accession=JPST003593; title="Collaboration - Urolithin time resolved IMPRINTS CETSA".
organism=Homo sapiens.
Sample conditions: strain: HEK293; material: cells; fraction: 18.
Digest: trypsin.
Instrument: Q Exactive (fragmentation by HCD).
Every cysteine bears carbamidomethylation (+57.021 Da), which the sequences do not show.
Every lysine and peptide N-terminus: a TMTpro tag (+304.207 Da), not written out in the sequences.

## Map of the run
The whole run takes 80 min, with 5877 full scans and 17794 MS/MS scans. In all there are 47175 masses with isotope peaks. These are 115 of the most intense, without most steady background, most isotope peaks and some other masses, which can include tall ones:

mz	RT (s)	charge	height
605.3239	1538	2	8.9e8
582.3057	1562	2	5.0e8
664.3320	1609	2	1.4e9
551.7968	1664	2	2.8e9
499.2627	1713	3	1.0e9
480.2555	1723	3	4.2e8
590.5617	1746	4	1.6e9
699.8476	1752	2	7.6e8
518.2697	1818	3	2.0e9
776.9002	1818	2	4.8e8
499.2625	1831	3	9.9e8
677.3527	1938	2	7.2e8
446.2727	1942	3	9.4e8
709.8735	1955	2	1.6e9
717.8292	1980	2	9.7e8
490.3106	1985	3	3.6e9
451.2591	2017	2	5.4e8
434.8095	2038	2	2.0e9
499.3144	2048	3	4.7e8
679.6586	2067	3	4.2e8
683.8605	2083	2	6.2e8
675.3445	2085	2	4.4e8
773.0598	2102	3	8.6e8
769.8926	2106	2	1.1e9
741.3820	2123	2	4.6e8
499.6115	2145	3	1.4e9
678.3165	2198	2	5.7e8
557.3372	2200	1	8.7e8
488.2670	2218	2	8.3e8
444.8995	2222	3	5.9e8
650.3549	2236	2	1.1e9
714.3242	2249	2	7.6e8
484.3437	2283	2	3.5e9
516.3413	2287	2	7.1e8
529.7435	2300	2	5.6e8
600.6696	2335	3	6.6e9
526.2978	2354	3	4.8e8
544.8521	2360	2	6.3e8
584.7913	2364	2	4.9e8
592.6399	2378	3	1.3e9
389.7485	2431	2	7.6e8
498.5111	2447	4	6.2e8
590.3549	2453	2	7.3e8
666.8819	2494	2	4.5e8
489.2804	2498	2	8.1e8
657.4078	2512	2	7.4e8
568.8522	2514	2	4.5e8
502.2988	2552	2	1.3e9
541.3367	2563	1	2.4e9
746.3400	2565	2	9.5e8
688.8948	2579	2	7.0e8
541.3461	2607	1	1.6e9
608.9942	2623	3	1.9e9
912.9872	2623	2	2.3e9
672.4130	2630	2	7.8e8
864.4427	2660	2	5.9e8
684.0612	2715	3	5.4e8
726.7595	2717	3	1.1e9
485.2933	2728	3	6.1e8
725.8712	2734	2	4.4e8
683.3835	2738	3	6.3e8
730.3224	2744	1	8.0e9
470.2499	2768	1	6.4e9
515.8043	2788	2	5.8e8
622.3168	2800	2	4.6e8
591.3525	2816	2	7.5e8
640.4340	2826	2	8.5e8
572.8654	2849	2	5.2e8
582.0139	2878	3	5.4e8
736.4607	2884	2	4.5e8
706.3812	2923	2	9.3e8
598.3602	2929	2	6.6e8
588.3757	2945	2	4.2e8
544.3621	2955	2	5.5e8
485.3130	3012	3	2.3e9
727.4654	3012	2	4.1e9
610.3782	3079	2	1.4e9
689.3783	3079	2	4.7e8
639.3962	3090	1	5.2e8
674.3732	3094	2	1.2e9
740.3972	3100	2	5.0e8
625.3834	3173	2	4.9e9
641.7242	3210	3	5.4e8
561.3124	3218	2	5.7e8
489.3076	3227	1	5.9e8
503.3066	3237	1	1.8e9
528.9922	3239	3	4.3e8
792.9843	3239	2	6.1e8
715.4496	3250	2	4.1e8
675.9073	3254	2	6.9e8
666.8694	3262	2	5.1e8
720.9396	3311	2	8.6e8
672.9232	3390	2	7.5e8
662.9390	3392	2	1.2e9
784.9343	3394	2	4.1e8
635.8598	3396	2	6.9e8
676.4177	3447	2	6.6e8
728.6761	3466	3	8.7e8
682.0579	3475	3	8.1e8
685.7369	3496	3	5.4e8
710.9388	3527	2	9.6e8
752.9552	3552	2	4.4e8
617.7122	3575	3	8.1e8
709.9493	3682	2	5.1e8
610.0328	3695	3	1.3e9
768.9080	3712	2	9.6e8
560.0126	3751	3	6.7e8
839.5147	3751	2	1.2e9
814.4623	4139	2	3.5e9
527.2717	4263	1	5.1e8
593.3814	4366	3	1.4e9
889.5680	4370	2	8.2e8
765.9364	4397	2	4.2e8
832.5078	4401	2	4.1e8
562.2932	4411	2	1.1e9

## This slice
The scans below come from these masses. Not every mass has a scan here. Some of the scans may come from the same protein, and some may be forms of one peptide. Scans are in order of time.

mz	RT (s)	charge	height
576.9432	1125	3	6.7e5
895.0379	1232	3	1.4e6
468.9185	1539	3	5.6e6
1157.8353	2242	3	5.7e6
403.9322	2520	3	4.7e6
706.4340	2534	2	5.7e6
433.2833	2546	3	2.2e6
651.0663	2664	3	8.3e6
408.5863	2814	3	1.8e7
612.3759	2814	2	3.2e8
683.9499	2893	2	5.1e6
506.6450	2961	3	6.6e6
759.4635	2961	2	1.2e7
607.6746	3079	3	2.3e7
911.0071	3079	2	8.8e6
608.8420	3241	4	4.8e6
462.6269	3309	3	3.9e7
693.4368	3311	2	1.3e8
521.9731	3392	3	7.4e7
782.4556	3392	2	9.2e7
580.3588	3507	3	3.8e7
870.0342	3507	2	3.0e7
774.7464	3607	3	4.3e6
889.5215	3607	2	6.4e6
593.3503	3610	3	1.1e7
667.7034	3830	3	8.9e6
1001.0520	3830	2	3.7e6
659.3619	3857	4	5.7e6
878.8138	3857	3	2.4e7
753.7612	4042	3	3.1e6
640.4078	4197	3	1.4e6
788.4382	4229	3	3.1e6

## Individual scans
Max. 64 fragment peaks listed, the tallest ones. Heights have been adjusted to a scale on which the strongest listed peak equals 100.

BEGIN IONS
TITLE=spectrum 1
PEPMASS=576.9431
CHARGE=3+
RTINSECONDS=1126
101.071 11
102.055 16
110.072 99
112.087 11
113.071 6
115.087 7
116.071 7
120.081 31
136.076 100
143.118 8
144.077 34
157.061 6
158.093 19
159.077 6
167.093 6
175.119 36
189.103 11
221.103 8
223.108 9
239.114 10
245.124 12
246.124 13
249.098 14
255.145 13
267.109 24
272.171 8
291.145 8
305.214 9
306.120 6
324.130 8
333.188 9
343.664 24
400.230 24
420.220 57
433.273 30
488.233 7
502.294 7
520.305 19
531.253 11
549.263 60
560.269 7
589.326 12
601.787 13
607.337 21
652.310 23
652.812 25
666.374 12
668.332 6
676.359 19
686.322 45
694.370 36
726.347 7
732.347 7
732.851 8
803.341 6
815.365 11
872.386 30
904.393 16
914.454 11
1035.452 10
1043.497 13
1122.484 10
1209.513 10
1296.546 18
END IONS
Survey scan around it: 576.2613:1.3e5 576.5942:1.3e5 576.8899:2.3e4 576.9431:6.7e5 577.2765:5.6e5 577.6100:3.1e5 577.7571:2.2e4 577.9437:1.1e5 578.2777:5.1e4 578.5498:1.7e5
Annotation: 175.12: y(1) +R | 333.19: y(3) +AS | 420.22: y(4) +S | 549.26: y(5) +E | 686.32: y(6) +H | 343.66: y(6)++ | 815.37: y(7) +Q[Deamidated] | 872.39: y(8) +G | 1035.45: y(9) +Y | 1122.48: y(10) +S | 1209.51: y(11) +S | 1296.55: y(12) +S | 433.27: b(1) +Q | 520.31: b(2) +S | 607.34: b(3) +S | 694.37: b(4) +S | 914.45: b(6) +YG | 1043.50: b(7) +Q[Deamidated] | 158.09: y(1)-NH3 | 245.12: y(2)-NH3 | 531.25: y(5)-H2O | 502.29: b(2)-H2O | 589.33: b(3)-H2O | 676.36: b(4)-H2O | 666.37: a(4) | 159.08: int(SA) | 239.11: int(Q[Deamidated]H-CO) | 267.11: int(Q[Deamidated]H) | 324.13: int(GQ[Deamidated]H) | 101.07: imm Q | 102.06: imm E | 110.07: imm H | 112.09: imm R-NH3 | 136.08: imm Y | 305.21: whole tag
Match: QSSSYGQ[Deamidated]HESASR, probability 0.99

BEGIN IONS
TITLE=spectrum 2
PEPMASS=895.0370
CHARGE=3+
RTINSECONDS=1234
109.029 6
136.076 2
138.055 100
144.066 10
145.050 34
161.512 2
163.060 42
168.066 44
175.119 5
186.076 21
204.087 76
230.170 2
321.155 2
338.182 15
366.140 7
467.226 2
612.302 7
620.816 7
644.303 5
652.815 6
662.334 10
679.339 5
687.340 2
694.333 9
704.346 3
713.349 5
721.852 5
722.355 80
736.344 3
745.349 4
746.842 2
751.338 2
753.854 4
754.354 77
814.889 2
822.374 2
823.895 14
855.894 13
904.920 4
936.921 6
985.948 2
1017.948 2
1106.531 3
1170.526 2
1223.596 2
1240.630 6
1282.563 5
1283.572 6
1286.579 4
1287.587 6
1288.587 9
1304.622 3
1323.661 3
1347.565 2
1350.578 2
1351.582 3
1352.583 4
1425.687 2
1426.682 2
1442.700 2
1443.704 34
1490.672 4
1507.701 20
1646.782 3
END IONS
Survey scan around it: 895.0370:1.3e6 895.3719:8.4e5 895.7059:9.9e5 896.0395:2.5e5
Annotation: 175.12: y(1) +R | 338.18: y(2) +Y | 467.23: y(3) +E | 321.16: y(2)-NH3 | 751.34: y(6)-CH4SO | 822.37: y(7)-CH4SO | 138.06: ox HexNAc fragment | 144.07: ox HexNAc fragment | 168.07: ox HexNAc-2H2O | 186.08: ox HexNAc-H2O | 204.09: ox HexNAc | 366.14: ox HexHexNAc | 652.82: Y0++ | 754.35: Y1++ | 855.89: Y2++ | 936.92: Y3++ | 1017.95: Y4++ | 1304.62: Y0 | 1507.70: Y1 | 136.08: imm Y
Match: N[Glycan:HexNAc2Hex6]ASNM[Oxidation]EYR, probability 0.90

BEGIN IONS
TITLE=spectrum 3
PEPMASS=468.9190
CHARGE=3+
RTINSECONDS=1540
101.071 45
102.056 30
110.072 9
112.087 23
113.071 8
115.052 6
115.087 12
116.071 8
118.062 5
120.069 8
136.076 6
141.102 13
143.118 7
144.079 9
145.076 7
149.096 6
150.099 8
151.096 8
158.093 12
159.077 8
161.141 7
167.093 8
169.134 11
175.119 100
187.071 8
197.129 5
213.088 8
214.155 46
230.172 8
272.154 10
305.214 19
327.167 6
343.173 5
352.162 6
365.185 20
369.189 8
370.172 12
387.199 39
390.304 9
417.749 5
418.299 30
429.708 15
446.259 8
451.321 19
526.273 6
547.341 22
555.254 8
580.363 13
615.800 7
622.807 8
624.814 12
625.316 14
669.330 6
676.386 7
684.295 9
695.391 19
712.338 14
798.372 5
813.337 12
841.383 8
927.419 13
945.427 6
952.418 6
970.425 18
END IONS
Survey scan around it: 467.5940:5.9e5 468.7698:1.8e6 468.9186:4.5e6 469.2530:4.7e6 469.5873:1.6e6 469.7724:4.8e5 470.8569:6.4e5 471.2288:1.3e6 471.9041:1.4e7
Annotation: 175.12: y(1) +R | 387.20: y(3) +PD | 272.15: y(4)++ +R | 365.19: y(6)++ +GE | 429.71: y(7)++ +E | 418.30: b(1) +I | 547.34: b(2) +E | 676.39: b(3) +E | 158.09: y(1)-NH3 | 369.19: y(3)-H2O | 370.17: y(3)-NH3 | 526.27: y(4)-NH3 | 712.34: y(6)-NH3 | 841.38: y(7)-NH3 | 970.43: y(8)-NH3 | 390.30: a(1) | 343.17: int(GER) | 102.06: imm E | 112.09: imm R-NH3 | 305.21: whole tag
Match: IEEGERPDR, probability 0.99

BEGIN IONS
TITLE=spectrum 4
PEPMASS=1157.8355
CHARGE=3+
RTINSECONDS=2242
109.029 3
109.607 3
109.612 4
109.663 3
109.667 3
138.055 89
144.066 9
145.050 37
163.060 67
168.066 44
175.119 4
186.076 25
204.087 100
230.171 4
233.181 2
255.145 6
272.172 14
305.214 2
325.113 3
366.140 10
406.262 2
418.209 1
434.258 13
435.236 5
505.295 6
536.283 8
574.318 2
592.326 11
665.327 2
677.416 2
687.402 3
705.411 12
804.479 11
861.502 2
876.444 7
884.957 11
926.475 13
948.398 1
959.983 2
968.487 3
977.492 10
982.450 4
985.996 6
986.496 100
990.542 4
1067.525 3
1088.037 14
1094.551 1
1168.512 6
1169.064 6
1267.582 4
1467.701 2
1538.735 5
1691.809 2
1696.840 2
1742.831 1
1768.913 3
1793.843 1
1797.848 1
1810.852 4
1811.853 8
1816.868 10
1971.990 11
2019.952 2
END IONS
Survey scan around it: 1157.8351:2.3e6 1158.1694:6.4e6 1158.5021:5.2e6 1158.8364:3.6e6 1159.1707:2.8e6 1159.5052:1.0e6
Annotation: 175.12: y(1) +R | 272.17: y(2) +P | 435.24: y(3) +Y | 536.28: y(4) +T | 665.33: y(5) +E | 434.26: b(1) +E | 505.30: b(2) +A | 592.33: b(3) +S | 705.41: b(4) +I | 804.48: b(5) +V | 861.50: b(6) +G | 990.54: b(7) +E | 255.15: y(2)-NH3 | 418.21: y(3)-NH3 | 948.40: y(8)-NH3 | 574.32: b(3)-H2O | 687.40: b(4)-H2O | 406.26: a(1) | 677.42: a(4) | 138.06: ox HexNAc fragment | 144.07: ox HexNAc fragment | 168.07: ox HexNAc-2H2O | 186.08: ox HexNAc-H2O | 204.09: ox HexNAc | 366.14: ox HexHexNAc | 884.96: Y0++ | 986.50: Y1++ | 1088.04: Y2++ | 1169.06: Y3++ | 1768.91: Y0 | 1971.99: Y1 | 305.21: whole tag
Match: EASIVGEN[Glycan:HexNAc2Hex8]ETYPR, probability 0.90

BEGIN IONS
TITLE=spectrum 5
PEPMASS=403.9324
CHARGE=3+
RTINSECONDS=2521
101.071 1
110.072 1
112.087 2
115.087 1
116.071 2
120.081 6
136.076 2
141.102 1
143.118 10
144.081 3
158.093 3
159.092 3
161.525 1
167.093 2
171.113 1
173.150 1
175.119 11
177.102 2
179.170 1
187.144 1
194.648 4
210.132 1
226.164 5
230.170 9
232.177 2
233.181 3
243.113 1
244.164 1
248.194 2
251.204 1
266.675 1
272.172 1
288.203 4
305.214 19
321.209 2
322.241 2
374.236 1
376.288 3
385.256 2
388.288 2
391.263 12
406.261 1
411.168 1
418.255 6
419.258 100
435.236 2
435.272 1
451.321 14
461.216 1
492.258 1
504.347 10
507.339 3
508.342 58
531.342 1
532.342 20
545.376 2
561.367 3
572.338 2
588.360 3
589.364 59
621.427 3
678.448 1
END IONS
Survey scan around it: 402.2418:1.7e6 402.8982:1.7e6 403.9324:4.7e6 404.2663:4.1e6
Annotation: 451.32: y(1) +K | 226.16: y(1)++ | 508.34: y(2) +G | 621.43: y(3) +L | 678.45: y(4) +G | 532.34: b(3) +AVG | 589.36: b(4) +G | 504.35: a(3) | 561.37: a(4) | 305.21: whole tag
Match: AVGGLGK, probability 0.80; alternatively none of these, probability 0.20

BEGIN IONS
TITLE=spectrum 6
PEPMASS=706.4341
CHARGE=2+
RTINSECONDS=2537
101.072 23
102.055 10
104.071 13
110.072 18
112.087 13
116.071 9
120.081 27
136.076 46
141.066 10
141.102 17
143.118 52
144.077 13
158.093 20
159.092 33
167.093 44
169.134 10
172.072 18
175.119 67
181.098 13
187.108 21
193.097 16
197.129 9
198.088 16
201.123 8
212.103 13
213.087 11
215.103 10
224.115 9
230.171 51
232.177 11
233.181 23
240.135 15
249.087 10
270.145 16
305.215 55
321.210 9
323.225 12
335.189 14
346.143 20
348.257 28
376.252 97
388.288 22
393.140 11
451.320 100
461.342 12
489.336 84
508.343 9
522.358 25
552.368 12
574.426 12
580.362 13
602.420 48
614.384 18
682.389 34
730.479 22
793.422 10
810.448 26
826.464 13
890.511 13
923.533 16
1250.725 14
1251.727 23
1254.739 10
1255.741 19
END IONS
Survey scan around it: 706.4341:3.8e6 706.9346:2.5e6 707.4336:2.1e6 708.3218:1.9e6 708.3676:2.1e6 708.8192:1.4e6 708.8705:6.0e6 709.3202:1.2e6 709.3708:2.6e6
Annotation: 451.32: y(1) +K | 522.36: y(2) +A | 682.39: y(3) +C | 810.45: y(4) +Q | 923.53: y(5) +I | 376.25: b(1) +A | 489.34: b(2) +L | 602.42: b(3) +I | 730.48: b(4) +Q | 890.51: b(5) +C | 793.42: y(4)-NH3 | 348.26: a(1) | 461.34: a(2) | 574.43: a(3) | 101.07: imm Q | 305.22: whole tag
Match: ALIQCAK, probability 0.99

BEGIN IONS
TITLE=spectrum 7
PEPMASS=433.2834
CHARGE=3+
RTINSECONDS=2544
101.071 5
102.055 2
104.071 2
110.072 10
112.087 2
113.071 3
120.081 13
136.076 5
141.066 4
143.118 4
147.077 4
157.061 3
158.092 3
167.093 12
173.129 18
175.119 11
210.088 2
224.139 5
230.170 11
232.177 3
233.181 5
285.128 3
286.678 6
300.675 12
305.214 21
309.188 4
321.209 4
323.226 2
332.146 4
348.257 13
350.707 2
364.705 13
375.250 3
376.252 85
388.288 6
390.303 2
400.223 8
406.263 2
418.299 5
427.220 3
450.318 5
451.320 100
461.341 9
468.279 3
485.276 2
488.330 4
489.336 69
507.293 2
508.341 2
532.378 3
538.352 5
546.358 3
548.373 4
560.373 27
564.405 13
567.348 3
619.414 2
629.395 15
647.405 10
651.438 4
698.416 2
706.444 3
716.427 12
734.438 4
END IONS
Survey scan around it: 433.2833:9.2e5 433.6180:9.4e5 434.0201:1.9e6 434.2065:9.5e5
Annotation: 451.32: y(1) +K | 564.41: y(2) +L | 651.44: y(3) +S | 376.25: b(1) +A | 489.34: b(2) +I | 560.37: b(3) +A | 647.41: b(4) +S | 734.44: b(5) +S | 629.40: b(4)-H2O | 716.43: b(5)-H2O | 348.26: a(1) | 461.34: a(2) | 532.38: a(3) | 619.41: a(4) | 706.44: a(5) | 305.21: whole tag
Match: AIASSLK, probability 0.98

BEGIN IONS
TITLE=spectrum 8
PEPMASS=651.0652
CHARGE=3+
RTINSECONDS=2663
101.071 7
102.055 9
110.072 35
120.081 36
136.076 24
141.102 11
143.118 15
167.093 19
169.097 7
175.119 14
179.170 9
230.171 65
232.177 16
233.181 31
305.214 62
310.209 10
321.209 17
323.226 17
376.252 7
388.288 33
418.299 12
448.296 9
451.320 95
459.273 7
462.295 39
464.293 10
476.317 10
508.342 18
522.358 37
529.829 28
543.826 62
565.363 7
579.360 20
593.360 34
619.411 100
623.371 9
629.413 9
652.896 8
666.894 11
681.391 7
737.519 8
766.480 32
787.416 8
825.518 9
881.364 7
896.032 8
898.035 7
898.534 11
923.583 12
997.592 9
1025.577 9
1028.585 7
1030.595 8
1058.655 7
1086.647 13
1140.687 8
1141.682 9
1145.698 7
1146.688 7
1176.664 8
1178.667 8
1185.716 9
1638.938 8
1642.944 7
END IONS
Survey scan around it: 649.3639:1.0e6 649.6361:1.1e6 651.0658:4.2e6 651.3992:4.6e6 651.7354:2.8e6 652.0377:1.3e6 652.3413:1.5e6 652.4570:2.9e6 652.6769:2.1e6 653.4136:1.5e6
Annotation: 451.32: y(1) +K | 522.36: y(2) +A | 619.41: y(3) +P | 310.21: y(3)++ | 766.48: y(4) +F | 737.52: b(1) +K | 923.58: b(3) +GE | 462.30: b(3)++ | 1086.65: b(4) +Y | 543.83: b(4)++ | 1185.72: b(5) +V | 593.36: b(5)++ | 666.89: b(6)++ +F | 1058.66: a(4) | 141.10: int(PA-CO) | 169.10: int(PA) | 102.06: imm E | 120.08: imm F | 136.08: imm Y | 305.21: whole tag
Match: KGEYVFPAK, probability 0.99

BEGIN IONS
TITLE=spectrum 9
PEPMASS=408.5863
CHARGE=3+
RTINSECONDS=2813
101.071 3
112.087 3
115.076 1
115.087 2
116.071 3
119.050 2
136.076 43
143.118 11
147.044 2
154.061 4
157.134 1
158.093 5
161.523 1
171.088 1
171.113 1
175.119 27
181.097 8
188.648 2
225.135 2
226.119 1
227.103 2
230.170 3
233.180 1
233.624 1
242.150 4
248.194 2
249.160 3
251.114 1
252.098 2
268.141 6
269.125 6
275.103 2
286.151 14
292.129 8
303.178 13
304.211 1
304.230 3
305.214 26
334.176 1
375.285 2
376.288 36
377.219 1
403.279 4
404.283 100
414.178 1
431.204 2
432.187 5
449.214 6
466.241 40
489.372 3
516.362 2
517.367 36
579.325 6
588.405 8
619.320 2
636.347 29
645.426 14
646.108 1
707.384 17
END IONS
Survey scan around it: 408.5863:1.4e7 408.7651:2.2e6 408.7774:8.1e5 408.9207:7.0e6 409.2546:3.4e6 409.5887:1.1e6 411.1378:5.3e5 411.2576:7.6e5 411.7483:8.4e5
Annotation: 175.12: y(1) +R | 303.18: y(2) +Q | 466.24: y(3) +Y | 233.62: y(3)++ | 579.33: y(4) +L | 636.35: y(5) +G | 707.38: y(6) +A | 404.28: b(1) +V | 517.37: b(2) +I | 588.41: b(3) +A | 645.43: b(4) +G | 158.09: y(1)-NH3 | 286.15: y(2)-NH3 | 449.21: y(3)-NH3 | 619.32: y(5)-NH3 | 376.29: a(1) | 489.37: a(2) | 143.12: int(GL-CO) | 171.11: int(GL) | 242.15: int(IAG) | 292.13: int(YQ) | 334.18: int(GLY) | 101.07: imm Q | 112.09: imm R-NH3 | 136.08: imm Y | 305.21: whole tag
Match: VIAGLYQR, probability 0.99

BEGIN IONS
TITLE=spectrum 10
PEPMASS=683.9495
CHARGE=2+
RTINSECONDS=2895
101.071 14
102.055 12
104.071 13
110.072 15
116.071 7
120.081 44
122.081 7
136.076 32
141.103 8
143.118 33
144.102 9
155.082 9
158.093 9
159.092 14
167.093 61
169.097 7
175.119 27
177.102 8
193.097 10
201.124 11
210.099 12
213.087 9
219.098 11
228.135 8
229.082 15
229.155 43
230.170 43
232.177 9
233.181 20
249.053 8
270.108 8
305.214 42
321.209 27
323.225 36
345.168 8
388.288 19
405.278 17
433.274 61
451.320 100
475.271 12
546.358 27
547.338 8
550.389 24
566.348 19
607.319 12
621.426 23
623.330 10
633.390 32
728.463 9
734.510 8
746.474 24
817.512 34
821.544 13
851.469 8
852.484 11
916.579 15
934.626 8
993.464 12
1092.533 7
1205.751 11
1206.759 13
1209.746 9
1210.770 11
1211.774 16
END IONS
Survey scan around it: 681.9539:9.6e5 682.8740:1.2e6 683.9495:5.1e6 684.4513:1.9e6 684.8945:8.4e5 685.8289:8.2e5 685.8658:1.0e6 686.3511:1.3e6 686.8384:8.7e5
Annotation: 451.32: y(1) +K | 550.39: y(2) +V | 621.43: y(3) +A | 734.51: y(4) +L | 821.54: y(5) +S | 934.63: y(6) +L | 433.27: b(1) +Q | 546.36: b(2) +L | 633.39: b(3) +S | 746.47: b(4) +L | 817.51: b(5) +A | 916.58: b(6) +V | 728.46: b(4)-H2O | 405.28: a(1) | 101.07: imm Q | 305.21: whole tag
Match: QLSLAVK, probability 0.99

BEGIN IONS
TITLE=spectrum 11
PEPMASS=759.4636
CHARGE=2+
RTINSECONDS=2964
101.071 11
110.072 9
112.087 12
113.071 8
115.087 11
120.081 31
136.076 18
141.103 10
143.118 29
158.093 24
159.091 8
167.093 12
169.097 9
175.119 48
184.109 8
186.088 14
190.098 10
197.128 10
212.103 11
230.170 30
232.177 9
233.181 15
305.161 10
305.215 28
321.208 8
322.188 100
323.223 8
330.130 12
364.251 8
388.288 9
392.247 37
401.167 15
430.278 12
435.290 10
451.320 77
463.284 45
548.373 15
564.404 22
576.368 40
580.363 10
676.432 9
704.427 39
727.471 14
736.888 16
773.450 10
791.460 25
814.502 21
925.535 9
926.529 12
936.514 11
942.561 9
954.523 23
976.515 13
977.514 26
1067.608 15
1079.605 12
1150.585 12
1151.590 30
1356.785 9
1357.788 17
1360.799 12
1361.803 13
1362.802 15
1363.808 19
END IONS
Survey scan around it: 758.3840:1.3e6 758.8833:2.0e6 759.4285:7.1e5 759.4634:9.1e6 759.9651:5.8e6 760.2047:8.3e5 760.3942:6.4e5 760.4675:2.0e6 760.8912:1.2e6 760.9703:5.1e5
Annotation: 451.32: y(1) +K | 564.40: y(2) +L | 727.47: y(3) +Y | 814.50: y(4) +S | 942.56: y(5) +Q | 392.25: b(1) +S | 463.28: b(2) +A | 576.37: b(3) +L | 704.43: b(4) +Q | 791.46: b(5) +S | 954.52: b(6) +Y | 1067.61: b(7) +L | 925.54: y(5)-NH3 | 773.45: b(5)-H2O | 936.51: b(6)-H2O | 364.25: a(1) | 435.29: a(2) | 548.37: a(3) | 676.43: a(4) | 926.53: a(6) | 101.07: imm Q | 136.08: imm Y | 305.22: whole tag
Match: SALQSYLK, probability 0.99

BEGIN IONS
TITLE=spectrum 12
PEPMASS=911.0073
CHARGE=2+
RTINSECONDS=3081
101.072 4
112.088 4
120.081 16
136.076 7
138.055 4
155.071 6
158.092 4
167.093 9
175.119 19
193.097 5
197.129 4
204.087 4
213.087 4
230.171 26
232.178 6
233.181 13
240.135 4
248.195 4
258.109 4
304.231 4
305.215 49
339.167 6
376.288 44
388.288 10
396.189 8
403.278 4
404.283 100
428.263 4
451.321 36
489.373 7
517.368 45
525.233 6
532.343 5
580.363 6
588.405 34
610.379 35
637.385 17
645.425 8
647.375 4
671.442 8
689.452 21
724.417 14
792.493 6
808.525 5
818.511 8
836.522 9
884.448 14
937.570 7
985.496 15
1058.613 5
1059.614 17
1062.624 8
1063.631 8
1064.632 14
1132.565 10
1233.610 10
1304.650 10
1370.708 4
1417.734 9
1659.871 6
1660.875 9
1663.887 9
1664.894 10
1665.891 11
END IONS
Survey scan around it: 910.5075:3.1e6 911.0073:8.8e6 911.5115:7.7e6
Annotation: 451.32: y(1) +K | 580.36: y(2) +E | 637.39: y(3) +G | 724.42: y(4) +S | 884.45: y(5) +C | 985.50: y(6) +T | 1132.57: y(7) +F | 1233.61: y(8) +T | 1304.65: y(9) +A | 1417.73: y(10) +I | 404.28: b(1) +V | 517.37: b(2) +I | 588.41: b(3) +A | 689.45: b(4) +T | 836.52: b(5) +F | 937.57: b(6) +T | 1370.71: b(10) | 671.44: b(4)-H2O | 818.51: b(5)-H2O | 376.29: a(1) | 489.37: a(2) | 808.53: a(5) | 120.08: imm F | 305.22: whole tag
Match: VIATFTCSGEK, probability 0.99

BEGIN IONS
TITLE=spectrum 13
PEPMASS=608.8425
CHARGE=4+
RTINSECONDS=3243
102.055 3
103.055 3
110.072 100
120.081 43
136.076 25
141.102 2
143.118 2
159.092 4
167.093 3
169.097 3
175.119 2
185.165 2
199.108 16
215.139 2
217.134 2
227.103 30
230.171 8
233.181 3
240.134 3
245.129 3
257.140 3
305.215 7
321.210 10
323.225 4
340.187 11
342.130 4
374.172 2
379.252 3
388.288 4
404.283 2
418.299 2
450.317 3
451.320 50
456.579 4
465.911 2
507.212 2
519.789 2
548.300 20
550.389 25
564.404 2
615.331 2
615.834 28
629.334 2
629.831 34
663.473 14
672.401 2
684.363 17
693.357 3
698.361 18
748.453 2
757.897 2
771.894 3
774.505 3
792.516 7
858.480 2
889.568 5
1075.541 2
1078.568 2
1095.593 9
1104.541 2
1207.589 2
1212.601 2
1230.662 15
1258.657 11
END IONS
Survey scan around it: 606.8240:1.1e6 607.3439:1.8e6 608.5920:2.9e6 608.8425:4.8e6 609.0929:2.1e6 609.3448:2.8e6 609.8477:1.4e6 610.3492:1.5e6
Annotation: 451.32: y(1) +K | 550.39: y(2) +V | 663.47: y(3) +L | 792.52: y(4) +E | 889.57: y(5) +P | 404.28: b(1) +V | 519.79: b(5)++ | 1095.59: b(6) +G | 548.30: b(6)++ | 1258.66: b(7) +Y | 629.83: b(7)++ | 698.36: b(8)++ +H | 465.91: b(8)+++ | 771.89: b(9)++ +F | 774.51: y(4)-H2O | 672.40: b(3)-NH3 | 858.48: b(4)-NH3 | 1078.57: b(6)-NH3 | 1230.66: a(7) | 199.11: int(PE-CO) | 217.13: int(FP-CO) | 227.10: int(PE) | 245.13: int(FP) | 340.19: int(PEL) | 374.17: int(FPE) | 102.06: imm E | 110.07: imm H | 120.08: imm F | 136.08: imm Y | 159.09: imm W | 305.22: whole tag
Match: VREWYGYHFPELVK picked at isotope +1, probability 0.99

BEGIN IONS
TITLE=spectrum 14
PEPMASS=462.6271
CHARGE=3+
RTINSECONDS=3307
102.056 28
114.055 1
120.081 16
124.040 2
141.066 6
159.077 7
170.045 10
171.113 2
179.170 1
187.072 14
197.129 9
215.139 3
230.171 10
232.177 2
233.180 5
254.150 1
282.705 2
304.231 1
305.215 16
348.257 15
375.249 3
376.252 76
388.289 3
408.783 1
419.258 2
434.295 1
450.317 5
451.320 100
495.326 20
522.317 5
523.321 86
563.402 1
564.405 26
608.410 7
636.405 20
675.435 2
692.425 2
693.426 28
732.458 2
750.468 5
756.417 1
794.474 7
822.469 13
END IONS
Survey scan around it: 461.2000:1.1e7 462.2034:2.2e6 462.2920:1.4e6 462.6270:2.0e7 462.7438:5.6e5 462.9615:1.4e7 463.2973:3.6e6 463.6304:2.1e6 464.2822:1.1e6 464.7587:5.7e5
Annotation: 451.32: y(1) +K | 564.41: y(2) +L | 282.71: y(2)++ | 750.47: y(4) +GE | 376.25: b(1) +A | 523.32: b(2) +F | 636.41: b(3) +L | 693.43: b(4) +G | 822.47: b(5) +E | 434.30: y(1)-NH3 | 675.44: y(3)-H2O | 732.46: y(4)-H2O | 348.26: a(1) | 495.33: a(2) | 608.41: a(3) | 794.47: a(5) | 159.08: int(GE-CO) | 171.11: int(LG) | 187.07: int(GE) | 102.06: imm E | 120.08: imm F | 305.22: whole tag
Match: AFLGELK, probability 0.99

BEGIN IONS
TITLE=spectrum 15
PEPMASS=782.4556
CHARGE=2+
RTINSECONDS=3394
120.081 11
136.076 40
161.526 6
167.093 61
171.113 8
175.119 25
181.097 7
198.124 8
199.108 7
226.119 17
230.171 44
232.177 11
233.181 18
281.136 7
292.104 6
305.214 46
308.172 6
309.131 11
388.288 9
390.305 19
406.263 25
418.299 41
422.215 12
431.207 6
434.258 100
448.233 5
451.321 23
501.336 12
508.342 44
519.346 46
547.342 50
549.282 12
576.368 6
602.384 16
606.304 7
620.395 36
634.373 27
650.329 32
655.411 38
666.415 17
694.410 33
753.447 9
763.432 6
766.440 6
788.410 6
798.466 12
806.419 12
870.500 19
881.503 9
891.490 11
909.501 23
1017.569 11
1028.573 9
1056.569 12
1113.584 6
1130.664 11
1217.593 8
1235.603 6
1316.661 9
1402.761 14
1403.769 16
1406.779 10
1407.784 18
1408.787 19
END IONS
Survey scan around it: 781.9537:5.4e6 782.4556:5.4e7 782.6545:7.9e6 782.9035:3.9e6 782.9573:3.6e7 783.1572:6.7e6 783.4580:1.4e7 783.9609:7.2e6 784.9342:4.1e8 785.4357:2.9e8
Annotation: 451.32: y(1) +K | 508.34: y(2) +G | 655.41: y(3) +F | 870.50: y(5) +SQ | 1017.57: y(6) +F | 1130.66: y(7) +L | 434.26: b(1) +E | 547.34: b(2) +L | 694.41: b(3) +F | 909.50: b(5) +SQ | 1056.57: b(6) +F | 1113.58: b(7) +G | 766.44: y(4)-NH3 | 763.43: b(4)-H2O | 891.49: b(5)-H2O | 406.26: a(1) | 519.35: a(2) | 666.42: a(3) | 881.50: a(5) | 1028.57: a(6) | 120.08: imm F | 305.21: whole tag
Match: ELFSQFGK, probability 0.99

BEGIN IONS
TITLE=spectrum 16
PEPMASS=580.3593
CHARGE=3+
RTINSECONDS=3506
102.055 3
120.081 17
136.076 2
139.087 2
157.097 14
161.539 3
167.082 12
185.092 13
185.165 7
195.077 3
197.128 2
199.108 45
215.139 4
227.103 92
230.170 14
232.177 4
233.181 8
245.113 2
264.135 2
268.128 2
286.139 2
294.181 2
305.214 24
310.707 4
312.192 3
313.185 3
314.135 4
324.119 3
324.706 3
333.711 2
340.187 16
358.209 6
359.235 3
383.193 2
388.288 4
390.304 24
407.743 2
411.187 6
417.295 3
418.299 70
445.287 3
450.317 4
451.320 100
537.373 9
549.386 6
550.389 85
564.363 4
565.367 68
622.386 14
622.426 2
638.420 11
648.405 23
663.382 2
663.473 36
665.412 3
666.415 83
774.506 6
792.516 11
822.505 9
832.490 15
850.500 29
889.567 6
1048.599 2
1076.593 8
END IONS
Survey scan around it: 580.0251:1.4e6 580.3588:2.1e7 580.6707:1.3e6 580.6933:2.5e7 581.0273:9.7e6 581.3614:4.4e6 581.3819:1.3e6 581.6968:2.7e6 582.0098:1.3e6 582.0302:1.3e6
Annotation: 451.32: y(1) +K | 550.39: y(2) +V | 663.47: y(3) +I | 792.52: y(4) +E | 889.57: y(5) +P | 445.29: y(5)++ | 418.30: b(1) +L | 565.37: b(2) +F | 666.42: b(3) +T | 850.50: b(5) +PS | 1076.59: b(7) +PE | 774.51: y(4)-H2O | 648.41: b(3)-H2O | 832.49: b(5)-H2O | 390.30: a(1) | 537.37: a(2) | 638.42: a(3) | 822.51: a(5) | 1048.60: a(7) | 157.10: int(PS-CO) | 167.08: int(PS-H2O) | 185.09: int(PS) | 199.11: int(TP) | 227.10: int(PE) | 268.13: int(TPS-H2O) | 286.14: int(TPS) | 314.14: int(SPE) | 340.19: int(PEI) | 383.19: int(TPSP) | 411.19: int(PSPE) | 102.06: imm E | 120.08: imm F | 305.21: whole tag
Match: LFTPSPEIVK, probability 0.99

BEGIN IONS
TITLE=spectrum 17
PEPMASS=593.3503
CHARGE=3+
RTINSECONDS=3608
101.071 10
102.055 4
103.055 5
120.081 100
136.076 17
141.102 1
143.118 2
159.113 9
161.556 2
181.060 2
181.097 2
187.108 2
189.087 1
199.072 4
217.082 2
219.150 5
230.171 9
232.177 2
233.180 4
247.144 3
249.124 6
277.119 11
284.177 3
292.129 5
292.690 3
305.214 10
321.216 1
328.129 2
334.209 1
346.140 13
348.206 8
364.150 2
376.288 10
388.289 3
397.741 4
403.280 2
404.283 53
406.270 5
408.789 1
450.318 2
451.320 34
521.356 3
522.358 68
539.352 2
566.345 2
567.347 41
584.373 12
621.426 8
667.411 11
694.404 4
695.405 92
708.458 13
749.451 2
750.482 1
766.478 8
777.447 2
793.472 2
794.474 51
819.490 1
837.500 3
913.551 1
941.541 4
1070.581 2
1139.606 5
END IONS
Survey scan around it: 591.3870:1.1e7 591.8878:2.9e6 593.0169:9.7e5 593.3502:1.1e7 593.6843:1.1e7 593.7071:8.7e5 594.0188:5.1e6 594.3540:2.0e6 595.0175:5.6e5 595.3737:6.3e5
Annotation: 451.32: y(1) +K | 522.36: y(2) +A | 621.43: y(3) +V | 708.46: y(4) +S | 837.50: y(5) +E | 404.28: b(1) +V | 567.35: b(2) +Y | 695.41: b(3) +Q | 794.47: b(4) +V | 941.54: b(5) +F | 1070.58: b(6) +E | 819.49: y(5)-H2O | 777.45: b(4)-NH3 | 1139.61: b(7)-H2O | 376.29: a(1) | 539.35: a(2) | 667.41: a(3) | 766.48: a(4) | 913.55: a(5) | 159.11: int(SV-CO) | 187.11: int(SV) | 189.09: int(ES-CO) | 199.07: int(ES-H2O) | 217.08: int(ES) | 219.15: int(VF-CO) | 247.14: int(VF) | 249.12: int(FE-CO) | 277.12: int(FE) | 292.13: int(YQ) | 346.14: int(FES-H2O) | 364.15: int(FES) | 101.07: imm Q | 102.06: imm E | 120.08: imm F | 136.08: imm Y | 305.21: whole tag
Match: VYQVFESVAK, probability 0.99

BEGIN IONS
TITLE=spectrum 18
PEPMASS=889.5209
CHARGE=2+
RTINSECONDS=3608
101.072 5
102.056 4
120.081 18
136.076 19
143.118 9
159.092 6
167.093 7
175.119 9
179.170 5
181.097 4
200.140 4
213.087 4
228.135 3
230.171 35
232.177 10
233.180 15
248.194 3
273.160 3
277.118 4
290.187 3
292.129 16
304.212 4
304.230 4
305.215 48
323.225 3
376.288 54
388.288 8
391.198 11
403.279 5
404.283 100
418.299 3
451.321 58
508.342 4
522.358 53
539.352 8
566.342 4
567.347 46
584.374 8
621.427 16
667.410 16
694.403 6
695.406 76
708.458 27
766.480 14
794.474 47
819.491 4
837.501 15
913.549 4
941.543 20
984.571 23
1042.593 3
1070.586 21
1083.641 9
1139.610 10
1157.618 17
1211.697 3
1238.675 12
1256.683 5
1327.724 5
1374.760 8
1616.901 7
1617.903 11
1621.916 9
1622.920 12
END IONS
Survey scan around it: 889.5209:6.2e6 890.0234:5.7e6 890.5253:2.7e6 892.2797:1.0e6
Same neutral mass as scan 17, at another charge and at about the same time. The peaks in common include that scan's b(4), b(5), b(6), y(1), y(2), y(3), y(4) and y(5).
Annotation: 451.32: y(1) +K | 522.36: y(2) +A | 621.43: y(3) +V | 708.46: y(4) +S | 837.50: y(5) +E | 984.57: y(6) +F | 1083.64: y(7) +V | 1211.70: y(8) +Q | 1374.76: y(9) +Y | 404.28: b(1) +V | 567.35: b(2) +Y | 695.41: b(3) +Q | 794.47: b(4) +V | 941.54: b(5) +F | 1070.59: b(6) +E | 1157.62: b(7) +S | 1256.68: b(8) +V | 1327.72: b(9) +A | 819.49: y(5)-H2O | 1139.61: b(7)-H2O | 1238.68: b(8)-H2O | 376.29: a(1) | 539.35: a(2) | 667.41: a(3) | 766.48: a(4) | 913.55: a(5) | 1042.59: a(6) | 200.14: int(QV-CO) | 228.14: int(QV) | 277.12: int(FE) | 292.13: int(YQ) | 391.20: int(YQV) | 101.07: imm Q | 102.06: imm E | 120.08: imm F | 136.08: imm Y | 305.22: whole tag
Match: VYQVFESVAK, probability 0.99

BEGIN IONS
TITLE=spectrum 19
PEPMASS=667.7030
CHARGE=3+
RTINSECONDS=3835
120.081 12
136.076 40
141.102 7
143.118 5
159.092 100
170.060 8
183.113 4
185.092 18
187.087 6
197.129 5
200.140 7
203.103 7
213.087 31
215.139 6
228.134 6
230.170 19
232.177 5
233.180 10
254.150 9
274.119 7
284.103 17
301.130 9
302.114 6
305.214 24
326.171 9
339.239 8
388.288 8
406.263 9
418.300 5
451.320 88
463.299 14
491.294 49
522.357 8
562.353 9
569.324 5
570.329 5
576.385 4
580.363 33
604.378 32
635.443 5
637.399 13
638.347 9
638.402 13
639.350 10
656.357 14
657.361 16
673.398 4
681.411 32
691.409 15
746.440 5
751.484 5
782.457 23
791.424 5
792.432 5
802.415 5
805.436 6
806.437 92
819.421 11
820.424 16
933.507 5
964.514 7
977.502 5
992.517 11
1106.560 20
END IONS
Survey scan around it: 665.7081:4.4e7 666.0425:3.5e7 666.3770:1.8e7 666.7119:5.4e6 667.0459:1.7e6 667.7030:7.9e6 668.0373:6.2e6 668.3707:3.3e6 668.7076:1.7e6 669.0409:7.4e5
Annotation: 451.32: y(1) +K | 580.36: y(2) +E | 681.41: y(3) +T | 782.46: y(4) +T | 491.29: b(1) +W | 604.38: b(2) +I | 691.41: b(3) +S | 806.44: b(4) +D | 992.52: b(5) +W | 1106.56: b(6) +N | 562.35: y(2)-H2O | 673.40: b(3)-H2O | 463.30: a(1) | 576.39: a(2) | 185.09: int(TT-H2O) | 197.13: int(LT-H2O) | 200.14: int(NL-CO) | 203.10: int(TT) | 215.14: int(LT) | 228.13: int(NL) | 274.12: int(DW-CO) | 301.13: int(WN) | 302.11: int(DW) | 159.09: imm W | 305.21: whole tag
Match: WISDWNLTTEK, probability 0.99

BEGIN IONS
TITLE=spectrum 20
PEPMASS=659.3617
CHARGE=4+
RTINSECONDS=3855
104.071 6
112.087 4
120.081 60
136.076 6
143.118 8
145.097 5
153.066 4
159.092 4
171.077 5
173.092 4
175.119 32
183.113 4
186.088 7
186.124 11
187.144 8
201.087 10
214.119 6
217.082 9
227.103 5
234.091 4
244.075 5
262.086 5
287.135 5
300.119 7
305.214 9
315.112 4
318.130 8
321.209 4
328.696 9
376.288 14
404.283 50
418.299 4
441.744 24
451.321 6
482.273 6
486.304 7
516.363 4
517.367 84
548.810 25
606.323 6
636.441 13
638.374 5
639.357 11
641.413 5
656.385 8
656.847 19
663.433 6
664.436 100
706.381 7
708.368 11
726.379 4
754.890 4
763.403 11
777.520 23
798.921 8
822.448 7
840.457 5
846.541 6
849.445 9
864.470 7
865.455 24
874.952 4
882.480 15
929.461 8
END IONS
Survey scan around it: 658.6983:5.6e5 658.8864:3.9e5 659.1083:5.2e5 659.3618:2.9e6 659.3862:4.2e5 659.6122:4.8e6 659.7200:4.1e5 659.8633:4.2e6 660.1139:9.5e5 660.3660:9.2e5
Annotation: 175.12: y(1) +R | 656.39: y(5) | 328.70: y(5)++ | 882.48: y(7) +PE | 441.74: y(7)++ | 548.81: y(9)++ +TI | 606.32: y(10)++ +D | 656.85: y(11)++ +T | 706.38: y(12)++ +V | 763.40: y(13)++ +N | 798.92: y(14)++ +A | 849.45: y(15)++ +T | 929.46: y(16)++ +C | 404.28: b(1) +V | 517.37: b(2) +L | 664.44: b(3) +F | 777.52: b(4) +I | 638.37: y(5)-H2O | 639.36: y(5)-NH3 | 864.47: y(7)-H2O | 865.46: y(7)-NH3 | 754.89: y(13)-NH3++ | 376.29: a(1) | 636.44: a(3) | 145.10: int(TA-CO) | 173.09: int(TA) | 186.09: int(AN) | 186.12: int(NV-CO) | 214.12: int(NV) | 217.08: int(TD) | 227.10: int(PE) | 234.09: int(CT-CO) | 244.08: int(CT-H2O) | 262.09: int(CT) | 287.14: int(TAN) | 300.12: int(TDT-H2O) | 318.13: int(TDT) | 482.27: int(PLRD) | 708.37: int(PEPLRD) | 112.09: imm R-NH3 | 120.08: imm F | 305.21: whole tag
Match: VLFICTANVTDTIPEPLRDR, probability 0.99

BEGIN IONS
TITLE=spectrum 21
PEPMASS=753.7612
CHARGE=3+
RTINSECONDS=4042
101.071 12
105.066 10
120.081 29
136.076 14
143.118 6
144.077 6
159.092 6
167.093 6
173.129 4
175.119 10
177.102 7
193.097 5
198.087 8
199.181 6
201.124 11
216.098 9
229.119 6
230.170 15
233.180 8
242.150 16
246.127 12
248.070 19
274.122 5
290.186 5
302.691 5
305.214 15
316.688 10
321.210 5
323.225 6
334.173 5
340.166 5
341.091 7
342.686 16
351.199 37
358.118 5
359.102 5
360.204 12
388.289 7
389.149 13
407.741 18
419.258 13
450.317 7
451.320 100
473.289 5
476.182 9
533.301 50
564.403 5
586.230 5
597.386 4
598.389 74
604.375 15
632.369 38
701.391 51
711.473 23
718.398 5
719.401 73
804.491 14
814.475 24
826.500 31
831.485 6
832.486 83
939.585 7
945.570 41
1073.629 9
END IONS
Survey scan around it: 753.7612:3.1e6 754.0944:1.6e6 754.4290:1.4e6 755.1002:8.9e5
Annotation: 451.32: y(1) +K | 598.39: y(2) +F | 711.47: y(3) +L | 826.50: y(4) +D | 939.59: y(5) +I | 419.26: b(1) +N | 533.30: b(2) +N | 632.37: b(3) +V | 719.40: b(4) +S | 832.49: b(5) +L | 945.57: b(6) +L | 1073.63: b(7) +Q | 701.39: b(4)-H2O | 814.48: b(5)-H2O | 604.38: a(3) | 804.49: a(5) | 173.13: int(SL-CO) | 198.09: int(QS-H2O) | 201.12: int(SL) | 216.10: int(QS) | 229.12: int(ID) | 242.15: int(LQ) | 246.13: int(CI-CO) | 248.07: int(SC) | 274.12: int(CI) | 389.15: int(CID) | 476.18: int(SCID) | 101.07: imm Q | 120.08: imm F | 305.21: whole tag
Match: NNVSLLQSCIDLFK, probability 0.99

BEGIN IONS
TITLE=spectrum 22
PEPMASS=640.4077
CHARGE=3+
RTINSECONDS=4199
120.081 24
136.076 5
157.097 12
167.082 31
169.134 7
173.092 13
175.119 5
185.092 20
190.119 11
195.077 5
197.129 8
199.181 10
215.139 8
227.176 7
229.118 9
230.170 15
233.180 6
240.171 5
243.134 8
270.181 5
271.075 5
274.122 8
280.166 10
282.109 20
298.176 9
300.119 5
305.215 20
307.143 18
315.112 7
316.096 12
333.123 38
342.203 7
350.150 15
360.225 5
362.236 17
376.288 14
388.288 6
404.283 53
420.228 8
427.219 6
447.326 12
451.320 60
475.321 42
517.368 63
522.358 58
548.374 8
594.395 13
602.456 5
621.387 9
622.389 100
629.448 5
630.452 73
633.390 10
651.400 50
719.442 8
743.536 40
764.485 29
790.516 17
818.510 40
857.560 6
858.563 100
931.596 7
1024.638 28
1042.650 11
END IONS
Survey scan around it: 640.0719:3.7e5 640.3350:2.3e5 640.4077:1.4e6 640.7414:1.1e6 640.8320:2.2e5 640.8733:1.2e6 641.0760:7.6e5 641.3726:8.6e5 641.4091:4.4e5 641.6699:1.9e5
Annotation: 451.32: y(1) +K | 522.36: y(2) +A | 651.40: y(3) +E | 764.49: y(4) +I | 404.28: b(1) +V | 517.37: b(2) +I | 630.45: b(3) +L | 743.54: b(4) +L | 858.56: b(5) +D | 1042.65: b(7) +PS | 633.39: y(3)-H2O | 1024.64: b(7)-H2O | 376.29: a(1) | 602.46: a(3) | 157.10: int(PS-CO) | 167.08: int(PS-H2O) | 185.09: int(PS) | 199.18: int(IL-CO) | 215.14: int(IE-CO) | 227.18: int(IL) | 229.12: int(LD) | 243.13: int(IE) | 280.17: int(PSI-H2O) | 282.11: int(DPS-H2O) | 298.18: int(PSI) | 300.12: int(DPS) | 342.20: int(LLD) | 305.22: whole tag
Match: VILLDPSIIEAK, probability 0.99

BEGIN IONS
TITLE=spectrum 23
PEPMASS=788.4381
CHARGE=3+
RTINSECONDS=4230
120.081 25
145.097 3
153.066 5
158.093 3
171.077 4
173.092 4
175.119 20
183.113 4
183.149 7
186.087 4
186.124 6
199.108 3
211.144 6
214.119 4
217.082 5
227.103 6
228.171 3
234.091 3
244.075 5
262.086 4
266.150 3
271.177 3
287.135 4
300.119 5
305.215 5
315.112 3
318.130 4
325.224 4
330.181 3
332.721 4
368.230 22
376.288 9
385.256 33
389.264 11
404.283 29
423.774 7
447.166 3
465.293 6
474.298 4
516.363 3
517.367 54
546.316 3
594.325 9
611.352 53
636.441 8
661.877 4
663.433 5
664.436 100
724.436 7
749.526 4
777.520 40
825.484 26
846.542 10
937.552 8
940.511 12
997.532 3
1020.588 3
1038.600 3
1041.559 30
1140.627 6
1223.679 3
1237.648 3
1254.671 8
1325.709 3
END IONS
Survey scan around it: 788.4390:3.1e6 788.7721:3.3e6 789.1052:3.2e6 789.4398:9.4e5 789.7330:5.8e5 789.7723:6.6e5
Relative to scan 20, this peptide measures about 271.13 Da lighter. Shared peaks include scan 20's b(1), b(2), b(3), b(4) and y(1). Shifted by that mass: that scan's y(5) to 385.26 (y(3) here), y(7) to 611.35 (y(5) here).
Annotation: 175.12: y(1) +R | 385.26: y(3) +PL | 611.35: y(5) +PE | 724.44: y(6) +I | 825.48: y(7) +T | 940.51: y(8) +D | 1041.56: y(9) +T | 1140.63: y(10) +V | 1254.67: y(11) +N | 1325.71: y(12) +A | 404.28: b(1) +V | 517.37: b(2) +L | 664.44: b(3) +F | 777.52: b(4) +I | 937.55: b(5) +C | 1038.60: b(6) +T | 1223.68: b(8) +AN | 158.09: y(1)-NH3 | 271.18: y(2)-NH3 | 368.23: y(3)-NH3 | 594.33: y(5)-NH3 | 1237.65: y(11)-NH3 | 1020.59: b(6)-H2O | 376.29: a(1) | 636.44: a(3) | 749.53: a(4) | 145.10: int(TA-CO) | 173.09: int(TA) | 183.15: int(IP-CO) | 186.09: int(AN) | 186.12: int(NV-CO) | 199.11: int(PE-CO) | 211.14: int(IP) | 214.12: int(NV) | 217.08: int(TD) | 227.10: int(PE) | 234.09: int(CT-CO) | 244.08: int(CT-H2O) | 262.09: int(CT) | 287.14: int(TAN) | 300.12: int(TDT-H2O) | 318.13: int(TDT) | 447.17: int(CTAN) | 120.08: imm F | 305.22: whole tag
Match: VLFICTANVTDTIPEPLR, probability 0.99

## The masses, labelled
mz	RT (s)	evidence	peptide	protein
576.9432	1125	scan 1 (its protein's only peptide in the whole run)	QSSSYGQ[Deamidated]HESASR	HRNR, a contaminant (rests on one peptide)
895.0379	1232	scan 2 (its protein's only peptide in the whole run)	N[Glycan:HexNAc2Hex6]ASNM[Oxidation]EYR	NPTN (rests on one peptide)
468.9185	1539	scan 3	IEEGERPDR	MOV10
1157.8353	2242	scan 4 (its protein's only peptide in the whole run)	EASIVGEN[Glycan:HexNAc2Hex8]ETYPR	SEL1L (rests on one peptide)
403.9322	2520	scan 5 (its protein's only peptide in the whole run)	AVGGLGK (uncertain)	DCD, a contaminant, if the peptide is right (rests on one peptide)
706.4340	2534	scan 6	ALIQCAK	VCL
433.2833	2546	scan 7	AIASSLK	ATP5PD
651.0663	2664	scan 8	KGEYVFPAK	MOV10
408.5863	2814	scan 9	VIAGLYQR	PRKDC
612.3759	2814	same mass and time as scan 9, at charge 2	VIAGLYQR	PRKDC
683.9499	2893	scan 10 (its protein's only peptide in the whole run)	QLSLAVK	ZMYND11 (rests on one peptide)
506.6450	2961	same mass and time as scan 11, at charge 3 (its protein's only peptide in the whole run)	SALQSYLK	TTF2 (rests on one peptide)
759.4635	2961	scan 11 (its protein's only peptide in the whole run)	SALQSYLK	TTF2 (rests on one peptide)
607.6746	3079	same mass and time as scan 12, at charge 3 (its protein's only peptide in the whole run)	VIATFTCSGEK	ALDH9A1 (rests on one peptide)
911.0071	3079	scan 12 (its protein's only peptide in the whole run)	VIATFTCSGEK	ALDH9A1 (rests on one peptide)
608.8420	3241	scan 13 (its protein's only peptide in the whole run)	VREWYGYHFPELVK picked at isotope +1	NOP56 (rests on one peptide)
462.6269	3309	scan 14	AFLGELK	PRKDC
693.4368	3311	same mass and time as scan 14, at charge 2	AFLGELK	PRKDC
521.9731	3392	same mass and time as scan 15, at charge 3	ELFSQFGK	PABPC4
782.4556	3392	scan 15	ELFSQFGK	PABPC4
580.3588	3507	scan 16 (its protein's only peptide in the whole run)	LFTPSPEIVK	PNPT1 (rests on one peptide)
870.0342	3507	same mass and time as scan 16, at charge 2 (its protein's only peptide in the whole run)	LFTPSPEIVK	PNPT1 (rests on one peptide)
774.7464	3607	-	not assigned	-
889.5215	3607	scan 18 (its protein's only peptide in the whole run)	VYQVFESVAK	COQ5 (rests on one peptide)
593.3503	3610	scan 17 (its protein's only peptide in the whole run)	VYQVFESVAK	COQ5 (rests on one peptide)
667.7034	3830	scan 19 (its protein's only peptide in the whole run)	WISDWNLTTEK	EIF3M (rests on one peptide)
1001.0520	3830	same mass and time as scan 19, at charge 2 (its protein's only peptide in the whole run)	WISDWNLTTEK	EIF3M (rests on one peptide)
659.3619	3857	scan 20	VLFICTANVTDTIPEPLRDR	LONP1
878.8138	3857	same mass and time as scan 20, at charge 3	VLFICTANVTDTIPEPLRDR	LONP1
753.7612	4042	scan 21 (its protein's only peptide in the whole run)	NNVSLLQSCIDLFK	SNX5 (rests on one peptide)
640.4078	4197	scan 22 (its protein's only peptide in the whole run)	VILLDPSIIEAK	SPAG1 (rests on one peptide)
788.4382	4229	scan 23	VLFICTANVTDTIPEPLR	LONP1

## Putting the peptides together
- Scans 3 and 8: 2 peptides of Helicase MOV-10 (MOV10, Q9HCE1). These scans cover residues 271-279 and 602-610 of its 1003 residues.
- Scans 9 and 14: 2 peptides of DNA-dependent protein kinase catalytic subunit (PRKDC, P78527). These scans cover residues 199-205 and 3373-3380 of its 4128 residues.
- Scans 20 and 23: 2 peptides of Lon protease homolog, mitochondrial (LONP1, P36776). These scans cover residues 633-652 of its 959 residues.